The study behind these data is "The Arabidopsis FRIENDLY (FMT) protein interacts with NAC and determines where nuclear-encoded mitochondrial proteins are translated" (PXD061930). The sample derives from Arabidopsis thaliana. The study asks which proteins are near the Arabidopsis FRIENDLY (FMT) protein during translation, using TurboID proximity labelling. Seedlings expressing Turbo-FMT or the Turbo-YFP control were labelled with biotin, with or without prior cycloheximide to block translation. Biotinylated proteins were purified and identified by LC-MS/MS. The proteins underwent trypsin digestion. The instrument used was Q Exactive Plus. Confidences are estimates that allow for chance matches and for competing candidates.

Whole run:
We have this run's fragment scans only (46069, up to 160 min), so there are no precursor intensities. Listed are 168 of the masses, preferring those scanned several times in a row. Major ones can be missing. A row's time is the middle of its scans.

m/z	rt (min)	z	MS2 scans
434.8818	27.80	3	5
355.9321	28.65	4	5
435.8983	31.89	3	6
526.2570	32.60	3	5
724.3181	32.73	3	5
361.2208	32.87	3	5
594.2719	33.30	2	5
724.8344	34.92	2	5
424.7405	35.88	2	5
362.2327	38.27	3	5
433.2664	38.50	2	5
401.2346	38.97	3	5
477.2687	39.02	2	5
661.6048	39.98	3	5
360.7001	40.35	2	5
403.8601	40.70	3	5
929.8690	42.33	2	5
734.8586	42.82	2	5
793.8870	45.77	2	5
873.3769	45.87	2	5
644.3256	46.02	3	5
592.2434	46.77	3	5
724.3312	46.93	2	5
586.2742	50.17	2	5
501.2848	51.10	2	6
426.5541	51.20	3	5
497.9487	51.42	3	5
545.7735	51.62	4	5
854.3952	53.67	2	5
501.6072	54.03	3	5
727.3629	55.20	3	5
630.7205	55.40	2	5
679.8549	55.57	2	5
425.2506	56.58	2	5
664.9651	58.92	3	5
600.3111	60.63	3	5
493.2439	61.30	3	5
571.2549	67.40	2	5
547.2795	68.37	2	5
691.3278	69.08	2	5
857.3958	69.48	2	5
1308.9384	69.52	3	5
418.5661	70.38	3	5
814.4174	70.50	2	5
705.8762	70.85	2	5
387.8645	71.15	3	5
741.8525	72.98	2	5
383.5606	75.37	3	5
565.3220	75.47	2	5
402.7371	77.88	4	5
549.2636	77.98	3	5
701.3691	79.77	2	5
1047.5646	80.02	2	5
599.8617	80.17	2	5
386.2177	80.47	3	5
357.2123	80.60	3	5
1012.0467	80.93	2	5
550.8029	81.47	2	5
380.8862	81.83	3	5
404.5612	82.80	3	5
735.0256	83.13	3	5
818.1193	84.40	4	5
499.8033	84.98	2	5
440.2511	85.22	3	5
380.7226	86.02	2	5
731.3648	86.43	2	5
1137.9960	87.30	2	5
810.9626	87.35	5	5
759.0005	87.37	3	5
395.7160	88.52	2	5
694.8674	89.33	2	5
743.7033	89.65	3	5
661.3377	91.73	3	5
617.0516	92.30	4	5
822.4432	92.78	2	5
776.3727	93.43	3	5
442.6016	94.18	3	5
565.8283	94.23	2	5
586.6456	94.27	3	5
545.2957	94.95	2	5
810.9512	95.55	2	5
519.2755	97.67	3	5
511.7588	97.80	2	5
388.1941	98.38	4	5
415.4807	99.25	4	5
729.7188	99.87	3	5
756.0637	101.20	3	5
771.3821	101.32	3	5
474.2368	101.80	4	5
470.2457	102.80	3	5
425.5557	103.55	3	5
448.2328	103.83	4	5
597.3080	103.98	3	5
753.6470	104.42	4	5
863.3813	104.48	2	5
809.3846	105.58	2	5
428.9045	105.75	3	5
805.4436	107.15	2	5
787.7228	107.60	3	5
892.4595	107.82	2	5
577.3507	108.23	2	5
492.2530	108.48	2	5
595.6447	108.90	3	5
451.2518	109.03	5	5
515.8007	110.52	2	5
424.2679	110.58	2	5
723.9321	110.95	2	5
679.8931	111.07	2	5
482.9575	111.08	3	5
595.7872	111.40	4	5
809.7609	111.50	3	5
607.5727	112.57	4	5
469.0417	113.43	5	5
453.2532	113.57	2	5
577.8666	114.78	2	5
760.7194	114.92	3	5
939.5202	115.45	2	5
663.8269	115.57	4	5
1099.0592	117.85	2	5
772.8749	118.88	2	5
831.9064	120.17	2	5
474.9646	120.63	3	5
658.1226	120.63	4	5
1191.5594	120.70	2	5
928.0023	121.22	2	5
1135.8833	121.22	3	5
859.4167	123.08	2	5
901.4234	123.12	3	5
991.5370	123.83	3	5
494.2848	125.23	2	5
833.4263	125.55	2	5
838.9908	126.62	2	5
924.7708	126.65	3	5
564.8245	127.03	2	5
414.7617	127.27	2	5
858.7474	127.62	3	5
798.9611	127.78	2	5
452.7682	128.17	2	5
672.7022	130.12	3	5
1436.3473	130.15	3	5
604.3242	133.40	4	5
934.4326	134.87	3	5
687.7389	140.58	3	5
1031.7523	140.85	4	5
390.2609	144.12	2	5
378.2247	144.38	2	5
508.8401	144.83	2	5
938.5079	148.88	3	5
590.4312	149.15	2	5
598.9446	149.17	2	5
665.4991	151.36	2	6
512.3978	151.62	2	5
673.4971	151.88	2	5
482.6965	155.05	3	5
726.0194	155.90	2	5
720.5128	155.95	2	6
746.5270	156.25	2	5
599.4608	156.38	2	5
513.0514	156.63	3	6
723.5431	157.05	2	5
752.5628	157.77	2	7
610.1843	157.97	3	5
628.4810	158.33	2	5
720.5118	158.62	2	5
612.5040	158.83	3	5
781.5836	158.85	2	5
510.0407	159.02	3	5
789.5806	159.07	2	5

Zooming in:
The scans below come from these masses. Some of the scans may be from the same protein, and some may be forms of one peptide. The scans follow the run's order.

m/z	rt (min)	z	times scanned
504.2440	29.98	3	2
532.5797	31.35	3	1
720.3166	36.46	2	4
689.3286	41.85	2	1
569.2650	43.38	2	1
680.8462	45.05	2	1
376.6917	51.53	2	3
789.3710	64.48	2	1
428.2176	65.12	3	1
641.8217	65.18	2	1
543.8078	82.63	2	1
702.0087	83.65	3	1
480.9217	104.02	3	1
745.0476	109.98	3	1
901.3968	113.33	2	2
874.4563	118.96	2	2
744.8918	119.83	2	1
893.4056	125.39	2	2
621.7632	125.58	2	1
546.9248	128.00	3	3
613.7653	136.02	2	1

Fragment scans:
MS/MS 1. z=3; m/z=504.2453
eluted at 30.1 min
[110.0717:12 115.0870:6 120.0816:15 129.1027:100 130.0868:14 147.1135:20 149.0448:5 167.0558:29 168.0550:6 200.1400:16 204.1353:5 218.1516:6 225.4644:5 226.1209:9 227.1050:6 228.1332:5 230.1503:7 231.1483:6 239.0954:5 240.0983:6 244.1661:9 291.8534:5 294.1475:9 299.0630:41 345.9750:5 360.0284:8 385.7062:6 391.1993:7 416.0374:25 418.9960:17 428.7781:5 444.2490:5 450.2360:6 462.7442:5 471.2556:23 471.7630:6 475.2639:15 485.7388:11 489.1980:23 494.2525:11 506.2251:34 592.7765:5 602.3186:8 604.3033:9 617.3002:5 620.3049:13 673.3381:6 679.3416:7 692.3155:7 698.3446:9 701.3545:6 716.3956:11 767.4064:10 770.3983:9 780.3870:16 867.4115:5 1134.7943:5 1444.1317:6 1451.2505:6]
Identified fragments:
ion	m/z
y1-18	129.1027
b4	506.2251
b4-17	489.1980
y1	147.1135
y6	780.3870
Imm-F	120.0816
y1-17	130.0868
y8-18(2+)	494.2525
y6-64	716.3956
y2	294.1475
y5	679.3416
b3	391.1993
y2-64	230.1503
Peptide candidates:
  KFDDPQTQKEM[Oxidation]K (0.99)
Protein: Heat shock 70 kDa protein 10, mitochondrial (HSP70-10, Q9LDZ0)

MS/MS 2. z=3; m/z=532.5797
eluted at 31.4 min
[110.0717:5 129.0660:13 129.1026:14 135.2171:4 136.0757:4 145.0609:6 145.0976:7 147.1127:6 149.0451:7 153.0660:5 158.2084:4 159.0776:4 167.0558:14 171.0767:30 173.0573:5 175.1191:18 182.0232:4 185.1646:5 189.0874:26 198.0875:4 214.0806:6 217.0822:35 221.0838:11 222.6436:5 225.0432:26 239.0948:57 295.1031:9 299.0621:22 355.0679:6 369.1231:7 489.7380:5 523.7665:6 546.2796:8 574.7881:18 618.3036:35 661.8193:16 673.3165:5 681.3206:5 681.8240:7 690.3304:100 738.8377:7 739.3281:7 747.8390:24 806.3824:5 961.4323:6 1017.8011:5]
Identified fragments:
ion	m/z
y13(2+)	690.3304
b2	217.0822
y11(2+)	618.3036
a2	189.0874
y14(2+)	747.8390
y10(2+)	574.7881
y1	175.1191
y12(2+)	661.8193
y9(2+)	546.2796
y14-18(2+)	738.8377
y14-17(2+)	739.3281
y13-17(2+)	681.8240
GS internal	145.0609
y8-17	961.4323
y8(2+)	489.7380
y13-18(2+)	681.3206
DG internal	173.0573
Peptide candidates:
  TDGSSGLNEESTSRR (0.99)
Protein: C-terminal binding protein AN (AN, O23702)

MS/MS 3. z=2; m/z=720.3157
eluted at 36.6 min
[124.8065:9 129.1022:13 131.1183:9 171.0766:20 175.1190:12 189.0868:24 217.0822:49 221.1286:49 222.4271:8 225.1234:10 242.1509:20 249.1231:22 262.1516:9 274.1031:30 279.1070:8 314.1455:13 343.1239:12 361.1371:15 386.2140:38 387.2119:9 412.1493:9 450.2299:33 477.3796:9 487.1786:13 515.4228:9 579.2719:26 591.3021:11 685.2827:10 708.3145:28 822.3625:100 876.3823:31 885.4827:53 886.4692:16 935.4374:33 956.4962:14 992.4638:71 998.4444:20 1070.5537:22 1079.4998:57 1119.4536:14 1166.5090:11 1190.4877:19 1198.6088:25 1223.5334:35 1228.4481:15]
Identified fragments:
ion	m/z
y7	822.3625
y9	992.4638
y10	1079.4998
b2	217.0822
y12	1223.5334
y8	935.4374
y4	450.2299
b3	274.1031
y6	708.3145
y5	579.2719
a2	189.0868
b4	361.1371
b6-18	487.1786
y1	175.1190
b4-18	343.1239
y11	1166.5090
y2	262.1516
Peptide candidates:
  TDGSSGLNEESTSR (0.99)
Protein: C-terminal binding protein AN (AN, O23702)

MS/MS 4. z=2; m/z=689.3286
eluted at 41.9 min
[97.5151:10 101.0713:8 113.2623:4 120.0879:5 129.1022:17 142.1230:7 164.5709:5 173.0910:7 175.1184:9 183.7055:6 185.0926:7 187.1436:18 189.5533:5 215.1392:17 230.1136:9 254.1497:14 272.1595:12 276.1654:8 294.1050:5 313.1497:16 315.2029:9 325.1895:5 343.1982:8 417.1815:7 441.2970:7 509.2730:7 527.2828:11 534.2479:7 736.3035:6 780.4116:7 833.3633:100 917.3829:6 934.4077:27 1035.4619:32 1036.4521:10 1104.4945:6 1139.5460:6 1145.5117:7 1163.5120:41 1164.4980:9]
Identified fragments:
ion	m/z
y7	833.3633
y11	1163.5120
y9	1035.4619
y8	934.4077
a2	187.1436
b2	215.1392
b3-18	254.1497
b3	272.1595
b6-18	527.2828
a4	315.2029
TGA internal	230.1136
y1	175.1184
y2	276.1654
b4	343.1982
PS internal	185.0926
y7(2+)	417.1815
y4	534.2479
y11-18	1145.5117
AT internal	173.0910
y8-17	917.3829
y6	736.3035
b4-18	325.1895
Peptide candidates:
  LTGATTPSDEETR (0.99)
Protein: Late embryogenesis abundant protein At3g53040 (At3g53040, Q9LF88)

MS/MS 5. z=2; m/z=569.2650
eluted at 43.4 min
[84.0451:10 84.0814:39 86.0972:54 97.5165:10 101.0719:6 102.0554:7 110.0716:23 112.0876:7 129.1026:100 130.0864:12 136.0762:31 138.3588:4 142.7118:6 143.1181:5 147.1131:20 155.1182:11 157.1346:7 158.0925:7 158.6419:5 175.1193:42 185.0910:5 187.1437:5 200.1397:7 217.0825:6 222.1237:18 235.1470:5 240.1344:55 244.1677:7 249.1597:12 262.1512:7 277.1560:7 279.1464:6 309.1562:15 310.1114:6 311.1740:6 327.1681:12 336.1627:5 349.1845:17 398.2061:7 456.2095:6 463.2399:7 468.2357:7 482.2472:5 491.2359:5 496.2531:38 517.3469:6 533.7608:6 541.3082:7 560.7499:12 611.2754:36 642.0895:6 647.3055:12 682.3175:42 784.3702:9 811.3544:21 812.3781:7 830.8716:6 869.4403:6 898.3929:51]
Identified fragments:
ion	m/z
b2	240.1344
y8	898.3929
y1	175.1193
y6	682.3175
Imm-K-17	84.0814
y4	496.2531
y5	611.2754
y7	811.3544
b2-18	222.1237
y3	349.1845
b3-18	309.1562
precursor-17(2+)	560.7499
b3	327.1681
a1	84.0451
Imm-R-17	112.0876
y1-17	158.0925
Imm-E	102.0554
y2	262.1512
b4	456.2095
SE internal	217.0825
Imm-Q	101.0719
Peptide candidates:
  [Gln->pyro-Glu]-QKSEADFSSR (0.99)
Protein: LysM domain-containing protein (C24_LOCUS21539, A0A5S9Y2G4)

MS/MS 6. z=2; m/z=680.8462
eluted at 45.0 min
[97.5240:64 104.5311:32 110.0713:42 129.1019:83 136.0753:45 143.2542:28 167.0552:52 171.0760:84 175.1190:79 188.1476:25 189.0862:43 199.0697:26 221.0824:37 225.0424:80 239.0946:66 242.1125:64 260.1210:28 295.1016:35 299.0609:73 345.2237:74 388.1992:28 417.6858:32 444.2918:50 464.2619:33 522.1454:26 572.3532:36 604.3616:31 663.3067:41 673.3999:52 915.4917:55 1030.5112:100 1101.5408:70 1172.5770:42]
Identified fragments:
ion	m/z
y9	1030.5112
b2-18	171.0760
y1	175.1190
y3	345.2237
b3-18	242.1125
y8	915.4917
y6	673.3999
y4	444.2918
b2	189.0862
y5	572.3532
b3	260.1210
Peptide candidates:
  STAADNQTQVGIR (0.99)
Protein: Heat shock 70 kDa protein 10, mitochondrial (HSP70-10, Q9LDZ0)

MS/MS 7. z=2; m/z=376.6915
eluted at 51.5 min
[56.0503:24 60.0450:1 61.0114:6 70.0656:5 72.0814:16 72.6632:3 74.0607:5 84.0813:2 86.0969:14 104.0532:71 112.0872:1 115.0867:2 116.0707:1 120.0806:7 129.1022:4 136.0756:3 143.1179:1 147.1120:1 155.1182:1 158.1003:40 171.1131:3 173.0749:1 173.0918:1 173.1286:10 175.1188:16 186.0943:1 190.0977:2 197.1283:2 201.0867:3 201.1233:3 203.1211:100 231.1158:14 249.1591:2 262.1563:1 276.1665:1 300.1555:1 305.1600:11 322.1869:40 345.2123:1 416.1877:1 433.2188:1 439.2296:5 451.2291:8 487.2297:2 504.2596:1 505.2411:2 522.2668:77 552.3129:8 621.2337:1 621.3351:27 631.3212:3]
Identified fragments: none
Peptide candidates: unidentified

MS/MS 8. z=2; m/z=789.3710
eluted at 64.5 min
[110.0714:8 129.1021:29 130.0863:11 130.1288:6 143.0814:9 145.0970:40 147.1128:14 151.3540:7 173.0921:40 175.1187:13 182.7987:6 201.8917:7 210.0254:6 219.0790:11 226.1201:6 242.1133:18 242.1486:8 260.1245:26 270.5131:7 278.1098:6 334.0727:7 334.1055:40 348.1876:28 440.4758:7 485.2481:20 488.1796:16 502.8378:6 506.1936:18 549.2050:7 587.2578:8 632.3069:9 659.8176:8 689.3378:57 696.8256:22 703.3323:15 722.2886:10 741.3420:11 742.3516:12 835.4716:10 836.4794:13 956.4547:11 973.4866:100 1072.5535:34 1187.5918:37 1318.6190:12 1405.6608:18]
Identified fragments:
ion	m/z
y9	973.4866
y6	689.3378
SMD internal	334.1055
b2	173.0921
a2	145.0970
y11	1187.5918
y10	1072.5535
y1-18	129.1021
y3	348.1876
b3	260.1245
y4	485.2481
b3-18	242.1133
b5	506.1936
y13	1405.6608
b5-18	488.1796
y13(2+)	703.3323
y1	147.1128
y12	1318.6190
y9-17	956.4547
SM internal	219.0790
y1-17	130.0863
Imm-H	110.0714
b6-18	587.2578
y12(2+)	659.8176
Peptide candidates:
  TASMDVGQVGFHNSK (0.99)
Protein: hypothetical protein (AT9943_LOCUS18895, A0A7G2F741)

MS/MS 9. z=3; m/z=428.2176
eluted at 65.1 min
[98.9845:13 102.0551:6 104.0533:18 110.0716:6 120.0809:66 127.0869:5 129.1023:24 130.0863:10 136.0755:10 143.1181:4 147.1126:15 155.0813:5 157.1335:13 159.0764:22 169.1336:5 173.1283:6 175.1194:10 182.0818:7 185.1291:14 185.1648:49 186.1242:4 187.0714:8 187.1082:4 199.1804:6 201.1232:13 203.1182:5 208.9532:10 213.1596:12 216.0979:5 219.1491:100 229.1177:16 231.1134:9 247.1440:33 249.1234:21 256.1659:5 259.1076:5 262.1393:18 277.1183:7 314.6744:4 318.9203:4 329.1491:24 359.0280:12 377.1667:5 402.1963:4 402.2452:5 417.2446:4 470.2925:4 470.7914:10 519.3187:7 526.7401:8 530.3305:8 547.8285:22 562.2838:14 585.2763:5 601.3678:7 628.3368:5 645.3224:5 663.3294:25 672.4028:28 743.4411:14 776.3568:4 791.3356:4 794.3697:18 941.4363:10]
Identified fragments:
ion	m/z
Imm-F	120.0809
a2	185.1648
y6	663.3294
y1-18	129.1023
Imm-M	104.0533
y2	262.1393
y7	794.3697
y1	147.1126
y5	562.2838
b2	213.1596
y8	941.4363
y1-17	130.0863
y9-18(2+)	526.7401
Imm-E	102.0551
y3	377.1667
y6-18	645.3224
y10(2+)	585.2763
TGKD internal	402.1963
y7-18	776.3568
Peptide candidates:
  LVEFMTGKDDK (0.99)
Protein: Large ribosomal subunit protein eL18x (RPL18C, Q940B0)

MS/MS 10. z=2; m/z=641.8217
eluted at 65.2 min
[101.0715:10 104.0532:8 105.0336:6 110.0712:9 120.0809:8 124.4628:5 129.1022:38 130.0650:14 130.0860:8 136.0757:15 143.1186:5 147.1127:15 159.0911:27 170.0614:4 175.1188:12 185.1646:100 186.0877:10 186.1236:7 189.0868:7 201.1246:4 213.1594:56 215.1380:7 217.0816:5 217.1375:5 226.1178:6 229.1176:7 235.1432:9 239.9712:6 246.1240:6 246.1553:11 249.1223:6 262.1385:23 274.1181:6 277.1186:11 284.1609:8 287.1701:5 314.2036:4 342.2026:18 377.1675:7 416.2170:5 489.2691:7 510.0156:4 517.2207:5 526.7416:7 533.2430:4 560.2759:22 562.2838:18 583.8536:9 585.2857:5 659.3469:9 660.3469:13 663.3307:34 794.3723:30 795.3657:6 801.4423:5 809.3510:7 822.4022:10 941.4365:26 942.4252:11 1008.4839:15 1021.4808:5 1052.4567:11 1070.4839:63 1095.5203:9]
Same neutral mass as scan 9, at another charge and at about the same time. The peaks in common include scan 9's y1, y2, y3, y5, y6, y7, y8 and y10(2+).
Identified fragments:
ion	m/z
a2	185.1646
y9	1070.4839
b2	213.1594
y1-18	129.1022
y6	663.3307
y7	794.3723
y8	941.4365
y2	262.1385
y5	562.2838
b3	342.2026
y1	147.1127
EF internal	277.1186
Imm-F	120.0809
y1-17	130.0860
Imm-M	104.0532
y9-18(2+)	526.7416
GK internal	186.1236
VE internal	229.1176
y3	377.1675
b4	489.2691
EF-28 internal	249.1223
TGK internal	287.1701
y10(2+)	585.2857
a3	314.2036
VE-28 internal	201.1246
Peptide candidates:
  LVEFMTGKDDK (0.99)
Protein: Large ribosomal subunit protein eL18x (RPL18C, Q940B0)

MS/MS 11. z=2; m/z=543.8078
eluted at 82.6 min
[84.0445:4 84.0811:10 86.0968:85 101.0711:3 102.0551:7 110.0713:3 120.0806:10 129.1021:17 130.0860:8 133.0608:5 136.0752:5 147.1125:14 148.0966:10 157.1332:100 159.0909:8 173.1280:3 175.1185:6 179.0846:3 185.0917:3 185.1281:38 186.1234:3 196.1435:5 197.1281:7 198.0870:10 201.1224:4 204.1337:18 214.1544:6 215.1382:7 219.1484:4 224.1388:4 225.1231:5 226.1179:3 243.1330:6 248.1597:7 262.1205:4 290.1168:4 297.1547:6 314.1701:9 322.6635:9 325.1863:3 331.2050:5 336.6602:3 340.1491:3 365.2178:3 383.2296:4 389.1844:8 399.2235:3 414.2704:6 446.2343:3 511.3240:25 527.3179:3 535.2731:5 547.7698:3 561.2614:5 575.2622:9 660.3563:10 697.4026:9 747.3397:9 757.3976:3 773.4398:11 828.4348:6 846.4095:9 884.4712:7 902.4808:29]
Identified fragments:
ion	m/z
a2	157.1332
Imm-L/I	86.0968
b2	185.1281
y8	902.4808
y1-18	129.1021
y1	147.1125
y7	773.4398
y6	660.3563
Imm-K-17	84.0811
b3	314.1701
y1-17	130.0860
y2	248.1597
LT internal	215.1382
LT-18 internal	197.1281
y8-18	884.4712
Imm-E	102.0551
IE internal	243.1330
IE-18 internal	225.1231
Imm-E-18	84.0445
SL internal	201.1224
PSLT internal	399.2235
SL-28 internal	173.1280
y5-18	527.3179
PS internal	185.0917
Peptide candidates:
  AIELDPSLTK (0.99)
Protein: Protein SGT1 homolog A (SGT1A, Q9SUR9)

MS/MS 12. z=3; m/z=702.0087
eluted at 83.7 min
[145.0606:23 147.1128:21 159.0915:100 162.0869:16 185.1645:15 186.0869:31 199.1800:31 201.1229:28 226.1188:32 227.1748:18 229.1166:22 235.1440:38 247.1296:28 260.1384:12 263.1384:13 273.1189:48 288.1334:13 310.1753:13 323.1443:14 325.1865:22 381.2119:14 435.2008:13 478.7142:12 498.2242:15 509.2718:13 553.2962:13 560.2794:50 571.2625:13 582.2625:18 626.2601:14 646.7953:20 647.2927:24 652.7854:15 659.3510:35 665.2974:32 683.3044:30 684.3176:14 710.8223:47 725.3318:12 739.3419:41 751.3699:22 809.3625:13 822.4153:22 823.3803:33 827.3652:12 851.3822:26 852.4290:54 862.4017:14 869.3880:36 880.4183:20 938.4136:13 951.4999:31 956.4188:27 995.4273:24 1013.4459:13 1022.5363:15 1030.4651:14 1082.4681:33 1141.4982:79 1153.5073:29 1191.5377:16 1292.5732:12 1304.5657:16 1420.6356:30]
Identified fragments:
ion	m/z
b7	852.4290
b6	739.3419
y9	1082.4681
b8	951.4999
a2	199.1800
y10	1153.5073
y8	995.4273
y6	751.3699
y1	147.1128
y7	880.4183
b2	227.1748
b9	1022.5363
y8(2+)	498.2242
y3	381.2119
b15(2+)	862.4017
y2	310.1753
y4	509.2718
b13-18(2+)	725.3318
Peptide candidates:
  ILMEHDIVASDENQQAYK (0.99)
Protein: Cyclin-dependent kinase F-1 (CDKF-1, O80345)

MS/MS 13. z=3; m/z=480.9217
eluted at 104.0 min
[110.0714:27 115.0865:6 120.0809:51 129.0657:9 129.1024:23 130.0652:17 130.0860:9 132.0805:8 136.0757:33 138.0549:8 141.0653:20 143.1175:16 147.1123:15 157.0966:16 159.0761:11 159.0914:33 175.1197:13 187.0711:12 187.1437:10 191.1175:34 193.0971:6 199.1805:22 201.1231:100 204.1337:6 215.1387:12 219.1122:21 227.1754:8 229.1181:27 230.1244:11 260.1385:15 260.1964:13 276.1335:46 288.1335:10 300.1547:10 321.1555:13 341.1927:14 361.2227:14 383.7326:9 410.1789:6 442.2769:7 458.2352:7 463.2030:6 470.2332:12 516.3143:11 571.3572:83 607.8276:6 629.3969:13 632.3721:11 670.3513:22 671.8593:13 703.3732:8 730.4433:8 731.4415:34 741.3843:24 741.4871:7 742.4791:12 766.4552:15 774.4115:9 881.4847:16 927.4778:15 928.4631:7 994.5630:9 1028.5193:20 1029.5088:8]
Identified fragments:
ion	m/z
Imm-W	159.0914
Imm-H	110.0714
y7	741.3843
y1-18	129.1024
y6	670.3513
y9	1028.5193
y1	147.1123
y3	341.1927
b2	187.0711
y4	470.2332
a2	159.0761
b3	300.1547
y1-17	130.0860
y2	204.1337
Peptide candidates:
  ADIITWASLEHGK (0.99)
Protein: Protein SGT1 homolog A (SGT1A, Q9SUR9)

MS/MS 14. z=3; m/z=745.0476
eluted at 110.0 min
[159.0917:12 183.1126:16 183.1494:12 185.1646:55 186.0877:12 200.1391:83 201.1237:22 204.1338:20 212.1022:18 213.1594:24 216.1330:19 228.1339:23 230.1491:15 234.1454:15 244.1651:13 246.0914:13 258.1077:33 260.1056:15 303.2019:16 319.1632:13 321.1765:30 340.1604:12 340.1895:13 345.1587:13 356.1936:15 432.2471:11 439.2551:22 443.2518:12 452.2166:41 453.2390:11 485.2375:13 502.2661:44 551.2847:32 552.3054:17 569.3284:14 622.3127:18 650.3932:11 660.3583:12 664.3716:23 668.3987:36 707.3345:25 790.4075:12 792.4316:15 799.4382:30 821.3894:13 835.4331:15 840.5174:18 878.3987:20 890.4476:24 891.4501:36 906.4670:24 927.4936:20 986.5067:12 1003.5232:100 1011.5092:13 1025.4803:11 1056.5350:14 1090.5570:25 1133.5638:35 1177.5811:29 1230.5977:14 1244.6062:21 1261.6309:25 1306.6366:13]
Identified fragments:
ion	m/z
y9	1003.5232
LV-28 internal	185.1646
y9(2+)	502.2661
y4	452.2166
b16(2+)	891.4501
b6	668.3987
QE internal	258.1077
y5	551.2847
b7	799.4382
y3	321.1765
y11	1177.5811
y10	1090.5570
LV internal	213.1594
y8	906.4670
y6	664.3716
PLEV internal	439.2551
b8	927.4936
y2-18	216.1330
PN internal	212.1022
b5-17	552.3054
y2	234.1454
MQ internal	260.1056
b2	230.1491
y7	792.4316
b9	1056.5350
b5	569.3284
b11	1230.5977
y12	1306.6366
y9-17	986.5067
PNQ internal	340.1604
b6-18	650.3932
Peptide candidates:
  KTPLEVMQESSPNQLVMSSK (0.99)
Protein: C-terminal binding protein AN (AN, O23702)
Looks chimeric with: NIQELTELDIDGK, 2+, precursor 744.38. Ions: y2 204.1338, b2 228.1339, y3 319.1632, b3 356.1936, y4 432.2471, b4 485.2375, y6 660.3583, y8 890.4476

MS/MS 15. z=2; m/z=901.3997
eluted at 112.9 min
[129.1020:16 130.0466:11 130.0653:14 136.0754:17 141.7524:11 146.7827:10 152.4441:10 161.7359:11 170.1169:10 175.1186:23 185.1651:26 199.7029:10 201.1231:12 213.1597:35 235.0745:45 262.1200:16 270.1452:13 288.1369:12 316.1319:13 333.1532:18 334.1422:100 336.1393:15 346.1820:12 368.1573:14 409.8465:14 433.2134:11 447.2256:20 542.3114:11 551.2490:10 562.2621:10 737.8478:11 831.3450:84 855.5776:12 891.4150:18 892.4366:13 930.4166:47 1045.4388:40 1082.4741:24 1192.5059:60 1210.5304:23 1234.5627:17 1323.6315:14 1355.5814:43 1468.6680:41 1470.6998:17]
Identified fragments:
ion	m/z
b3	334.1422
y7	831.3450
y10	1192.5059
y8	930.4166
b2	235.0745
y11	1355.5814
y12	1468.6680
y9	1045.4388
VL internal	213.1597
VL-28 internal	185.1651
y1	175.1186
b4	447.2256
Imm-Y	136.0754
b3-64	270.1452
b3-18	316.1319
Peptide candidates:
  M[Oxidation]SVLYFDVPEGDEER (0.99)
Protein: C-terminal binding protein AN (AN, O23702)

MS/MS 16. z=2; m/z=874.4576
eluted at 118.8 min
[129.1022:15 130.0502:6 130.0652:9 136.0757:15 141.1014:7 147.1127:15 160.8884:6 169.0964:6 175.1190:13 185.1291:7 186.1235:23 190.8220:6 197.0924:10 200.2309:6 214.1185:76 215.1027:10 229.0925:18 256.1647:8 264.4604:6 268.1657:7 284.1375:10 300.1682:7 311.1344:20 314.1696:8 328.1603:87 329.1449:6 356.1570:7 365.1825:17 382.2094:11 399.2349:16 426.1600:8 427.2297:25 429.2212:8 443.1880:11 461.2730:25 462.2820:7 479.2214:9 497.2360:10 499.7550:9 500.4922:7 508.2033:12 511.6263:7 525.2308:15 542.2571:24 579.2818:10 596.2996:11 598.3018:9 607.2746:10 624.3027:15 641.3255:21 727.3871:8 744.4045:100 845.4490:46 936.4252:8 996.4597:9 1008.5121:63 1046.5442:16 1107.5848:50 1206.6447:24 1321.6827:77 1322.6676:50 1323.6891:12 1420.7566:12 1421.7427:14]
Identified fragments:
ion	m/z
y6	744.4045
b3	328.1603
y11	1321.6827
b2	214.1185
y8	1008.5121
y9	1107.5848
y7	845.4490
y4	461.2730
b4	427.2297
b5	542.2571
y10	1206.6447
a2	186.1235
b6	641.3255
b3-17	311.1344
NN internal	229.0925
a4	399.2349
Imm-Y	136.0757
y1	147.1127
b5-17	525.2308
y1-18	129.1022
b6-17	624.3027
y12	1420.7566
NNVD internal	443.1880
VD internal	215.1027
PW internal	284.1375
b2-17	197.0924
PWSNL internal	598.3018
y6-17	727.3871
VDV internal	314.1696
a3	300.1682
NVD internal	329.1449
Peptide candidates:
  VNNVDVVYTPWSNLK (0.99)
Protein: hypothetical protein (AT9943_LOCUS18895, A0A7G2F741)

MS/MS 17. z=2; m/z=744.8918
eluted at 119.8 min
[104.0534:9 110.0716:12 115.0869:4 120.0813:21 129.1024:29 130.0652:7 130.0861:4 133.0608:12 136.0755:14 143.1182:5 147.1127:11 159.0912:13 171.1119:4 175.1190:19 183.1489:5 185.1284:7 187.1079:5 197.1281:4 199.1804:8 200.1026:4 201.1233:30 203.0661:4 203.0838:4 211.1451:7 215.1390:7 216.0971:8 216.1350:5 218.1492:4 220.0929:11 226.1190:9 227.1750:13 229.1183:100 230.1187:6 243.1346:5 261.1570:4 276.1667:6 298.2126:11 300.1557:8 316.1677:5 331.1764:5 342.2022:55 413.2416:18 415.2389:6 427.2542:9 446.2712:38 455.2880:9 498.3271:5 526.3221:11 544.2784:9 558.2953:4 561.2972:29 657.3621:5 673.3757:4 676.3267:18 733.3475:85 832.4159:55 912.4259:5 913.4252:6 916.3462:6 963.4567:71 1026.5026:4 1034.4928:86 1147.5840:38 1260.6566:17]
Identified fragments:
ion	m/z
b2	229.1183
y10	1034.4928
y7	733.3475
y9	963.4567
b3	342.2022
y8	832.4159
y4	446.2712
y11	1147.5840
a2	201.1233
y5	561.2972
y1	175.1190
y6	676.3267
y12	1260.6566
IL internal	227.1750
ILA internal	298.2126
b5	526.3221
b4	455.2880
y5-17	544.2784
EILA internal	427.2542
Imm-M	104.0534
IL-28 internal	199.1804
LA internal	185.1284
IT internal	215.1390
LAMV internal	415.2389
y2	276.1667
a5	498.3271
LAM internal	316.1677
b6	657.3621
EI internal	243.1346
GI-28 internal	143.1182
GI internal	171.1119
IT-18 internal	197.1281
AM internal	203.0838
Peptide candidates:
  VEILAMVGDDGITR (0.99)
Protein: C-terminal binding protein AN (AN, O23702)

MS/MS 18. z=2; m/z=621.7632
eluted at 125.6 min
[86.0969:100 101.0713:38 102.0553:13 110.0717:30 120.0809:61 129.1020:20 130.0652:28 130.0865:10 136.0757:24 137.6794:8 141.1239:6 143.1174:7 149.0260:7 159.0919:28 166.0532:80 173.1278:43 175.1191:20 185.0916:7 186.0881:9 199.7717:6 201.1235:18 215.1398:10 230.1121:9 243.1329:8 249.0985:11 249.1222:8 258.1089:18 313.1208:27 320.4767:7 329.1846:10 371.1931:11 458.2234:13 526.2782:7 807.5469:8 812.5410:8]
Identified fragments:
ion	m/z
Imm-L/I	86.0969
y1	166.0532
Imm-F	120.0809
a2	173.1278
Imm-Q	101.0713
y2	313.1208
QE internal	258.1089
b2	201.1235
b4	458.2234
Imm-E	102.0553
LQE internal	371.1931
EL-28 internal	215.1398
b3	329.1846
QE-28 internal	230.1121
EL internal	243.1329
y2-64	249.1222
Peptide candidates:
  SLQELEDDFM[Oxidation] (0.99)
Protein: hypothetical protein (AT9943_LOCUS18895, A0A7G2F741)

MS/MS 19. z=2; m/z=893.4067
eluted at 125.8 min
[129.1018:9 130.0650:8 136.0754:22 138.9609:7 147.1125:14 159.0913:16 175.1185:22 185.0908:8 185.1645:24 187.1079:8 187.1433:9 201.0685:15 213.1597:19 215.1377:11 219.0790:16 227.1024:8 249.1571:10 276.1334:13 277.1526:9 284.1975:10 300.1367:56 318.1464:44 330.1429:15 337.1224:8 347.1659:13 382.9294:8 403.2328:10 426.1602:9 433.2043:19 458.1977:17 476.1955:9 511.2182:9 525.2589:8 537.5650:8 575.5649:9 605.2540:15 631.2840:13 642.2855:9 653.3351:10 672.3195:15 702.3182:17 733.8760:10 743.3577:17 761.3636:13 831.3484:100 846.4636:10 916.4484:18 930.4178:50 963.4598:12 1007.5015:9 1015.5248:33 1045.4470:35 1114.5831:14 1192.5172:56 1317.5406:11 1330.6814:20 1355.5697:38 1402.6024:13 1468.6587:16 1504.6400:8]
Compared with scan 15, the neutral mass is about 15.99 Da lighter. Shared peaks include that scan's y1, y7, y8, y9, y10, y11 and y12.
Identified fragments:
ion	m/z
y7	831.3484
b3-18	300.1367
y10	1192.5172
y8	930.4178
b3	318.1464
y11	1355.5697
y9	1045.4470
VL-28 internal	185.1645
y1	175.1185
Imm-Y	136.0754
VL internal	213.1597
y3	433.2043
y12	1468.6587
b2	219.0790
b2-18	201.0685
y5	605.2540
LY internal	277.1526
PE internal	227.1024
SV internal	187.1079
Peptide candidates:
  MSVLYFDVPEGDEER (0.99)
Protein: C-terminal binding protein AN (AN, O23702)

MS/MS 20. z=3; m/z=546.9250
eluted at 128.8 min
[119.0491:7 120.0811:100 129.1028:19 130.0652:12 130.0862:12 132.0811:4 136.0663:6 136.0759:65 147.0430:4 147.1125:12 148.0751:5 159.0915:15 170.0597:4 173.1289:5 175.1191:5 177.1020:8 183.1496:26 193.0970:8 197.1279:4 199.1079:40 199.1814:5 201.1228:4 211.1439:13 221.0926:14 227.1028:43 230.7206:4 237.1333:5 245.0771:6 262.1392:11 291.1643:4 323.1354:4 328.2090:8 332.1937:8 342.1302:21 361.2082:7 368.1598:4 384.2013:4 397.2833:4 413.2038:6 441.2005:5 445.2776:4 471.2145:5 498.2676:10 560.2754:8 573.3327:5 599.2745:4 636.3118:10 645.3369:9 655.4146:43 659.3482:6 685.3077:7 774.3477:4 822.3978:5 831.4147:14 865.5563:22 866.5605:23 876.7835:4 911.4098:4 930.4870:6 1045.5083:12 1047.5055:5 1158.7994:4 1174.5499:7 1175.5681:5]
Identified fragments:
ion	m/z
Imm-F	120.0811
Imm-Y	136.0759
PE internal	227.1028
PE-28 internal	199.1079
PED internal	342.1302
y1-18	129.1028
Imm-W	159.0915
b2	221.0926
y6	831.4147
y8	1045.5083
y1-17	130.0862
y1	147.1125
y2	262.1392
y4	498.2676
y10(2+)	636.3118
y5	645.3369
a2	193.0970
y9	1174.5499
y3	361.2082
ED internal	245.0771
y7	930.4870
HV internal	237.1333
PEDV internal	441.2005
WFH internal	471.2145
FHV internal	384.2013
PEDVWF internal	774.3477
b3	368.1598
Peptide candidates:
  YGFPEDVWFHVDK (0.99)
Protein: hypothetical protein (AT9943_LOCUS18895, A0A7G2F741)

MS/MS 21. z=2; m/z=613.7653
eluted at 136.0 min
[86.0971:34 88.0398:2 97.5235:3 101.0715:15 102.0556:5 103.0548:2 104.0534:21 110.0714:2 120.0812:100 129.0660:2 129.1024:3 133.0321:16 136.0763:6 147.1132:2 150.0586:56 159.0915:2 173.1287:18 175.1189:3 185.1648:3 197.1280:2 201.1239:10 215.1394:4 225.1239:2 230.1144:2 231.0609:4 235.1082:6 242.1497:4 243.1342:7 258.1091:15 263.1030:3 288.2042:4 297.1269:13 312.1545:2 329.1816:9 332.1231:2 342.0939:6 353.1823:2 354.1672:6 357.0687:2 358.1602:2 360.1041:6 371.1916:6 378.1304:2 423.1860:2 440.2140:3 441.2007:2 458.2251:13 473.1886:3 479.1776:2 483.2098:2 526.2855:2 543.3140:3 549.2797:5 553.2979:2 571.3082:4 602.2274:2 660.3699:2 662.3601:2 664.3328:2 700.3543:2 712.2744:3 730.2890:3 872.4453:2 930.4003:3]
Relative to scan 18, this peptide measures about 16.00 Da lighter. Shared peaks include scan 18's b2, b3 and b4. Shifted by that mass: that scan's y1 to 150.0586, y2 to 297.1269.
Identified fragments:
ion	m/z
Imm-F	120.0812
y1	150.0586
Imm-L/I	86.0971
Imm-M	104.0534
a2	173.1287
Imm-Q	101.0715
QE internal	258.1091
y2	297.1269
b4	458.2251
b2	201.1239
b3	329.1816
EL internal	243.1342
LQE internal	371.1916
DF-28 internal	235.1082
EDD internal	360.1041
EDD-18 internal	342.0939
Imm-E	102.0556
DD internal	231.0609
LQ internal	242.1497
b5	571.3082
EL-28 internal	215.1394
DF internal	263.1030
LEDD internal	473.1886
a5	543.3140
b8	930.4003
b4-18	440.2140
b5-18	553.2979
DDF internal	378.1304
LED internal	358.1602
LQE-18 internal	353.1823
b4-17	441.2007
Imm-D	88.0398
QE-28 internal	230.1144
b6	700.3543
EL-18 internal	225.1239
b3-17	312.1545
Peptide candidates:
  SLQELEDDFM (0.99)
Protein: hypothetical protein (AT9943_LOCUS18895, A0A7G2F741)

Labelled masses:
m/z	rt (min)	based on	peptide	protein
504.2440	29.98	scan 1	KFDDPQTQKEM[Oxidation]K	HSP70-10
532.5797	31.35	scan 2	TDGSSGLNEESTSRR	AN
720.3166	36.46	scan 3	TDGSSGLNEESTSR	AN
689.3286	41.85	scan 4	LTGATTPSDEETR	At3g53040
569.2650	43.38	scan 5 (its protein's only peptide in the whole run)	[Gln->pyro-Glu]-QKSEADFSSR	LysM domain-containing protein (A0A5S9Y2G4) (rests on one peptide)
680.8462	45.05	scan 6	STAADNQTQVGIR	HSP70-10
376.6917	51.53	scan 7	unlabelled	-
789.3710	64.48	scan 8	TASMDVGQVGFHNSK	hypothetical protein (A0A7G2F741)
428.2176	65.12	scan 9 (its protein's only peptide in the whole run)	LVEFMTGKDDK	RPL18C (rests on one peptide)
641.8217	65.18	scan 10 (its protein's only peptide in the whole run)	LVEFMTGKDDK	RPL18C (rests on one peptide)
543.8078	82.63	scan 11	AIELDPSLTK	SGT1A
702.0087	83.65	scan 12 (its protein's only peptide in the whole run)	ILMEHDIVASDENQQAYK	CDKF-1 (rests on one peptide)
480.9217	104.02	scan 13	ADIITWASLEHGK	SGT1A
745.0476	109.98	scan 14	KTPLEVMQESSPNQLVMSSK	AN
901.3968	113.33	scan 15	M[Oxidation]SVLYFDVPEGDEER	AN
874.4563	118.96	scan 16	VNNVDVVYTPWSNLK	hypothetical protein (A0A7G2F741)
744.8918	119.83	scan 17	VEILAMVGDDGITR	AN
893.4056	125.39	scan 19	MSVLYFDVPEGDEER	AN
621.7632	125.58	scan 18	SLQELEDDFM[Oxidation]	hypothetical protein (A0A7G2F741)
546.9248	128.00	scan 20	YGFPEDVWFHVDK	hypothetical protein (A0A7G2F741)
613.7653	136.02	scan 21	SLQELEDDFM	hypothetical protein (A0A7G2F741)

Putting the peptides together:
- Scans 1 and 6: 2 peptides of Heat shock 70 kDa protein 10, mitochondrial (HSP70-10, Q9LDZ0). These scans cover residues 131-142 and 476-488 of its 682 residues.
- Scans 2, 3, 14, 15, 17 and 19: 5 peptides of C-terminal binding protein AN (AN, O23702). These scans cover residues 187-201, 436-450, 478-497 and 620-633 of its 636 residues.
- Scans 8, 16, 18, 20 and 21: 4 peptides of hypothetical protein (AT9943_LOCUS18895, A0A7G2F741). These scans cover residues 800-812, 853-867, 869-883 and 975-984 of its 984 residues.
- Scans 11 and 13: 2 peptides of Protein SGT1 homolog A (SGT1A, Q9SUR9). These scans cover residues 62-71 and 229-241 of its 350 residues.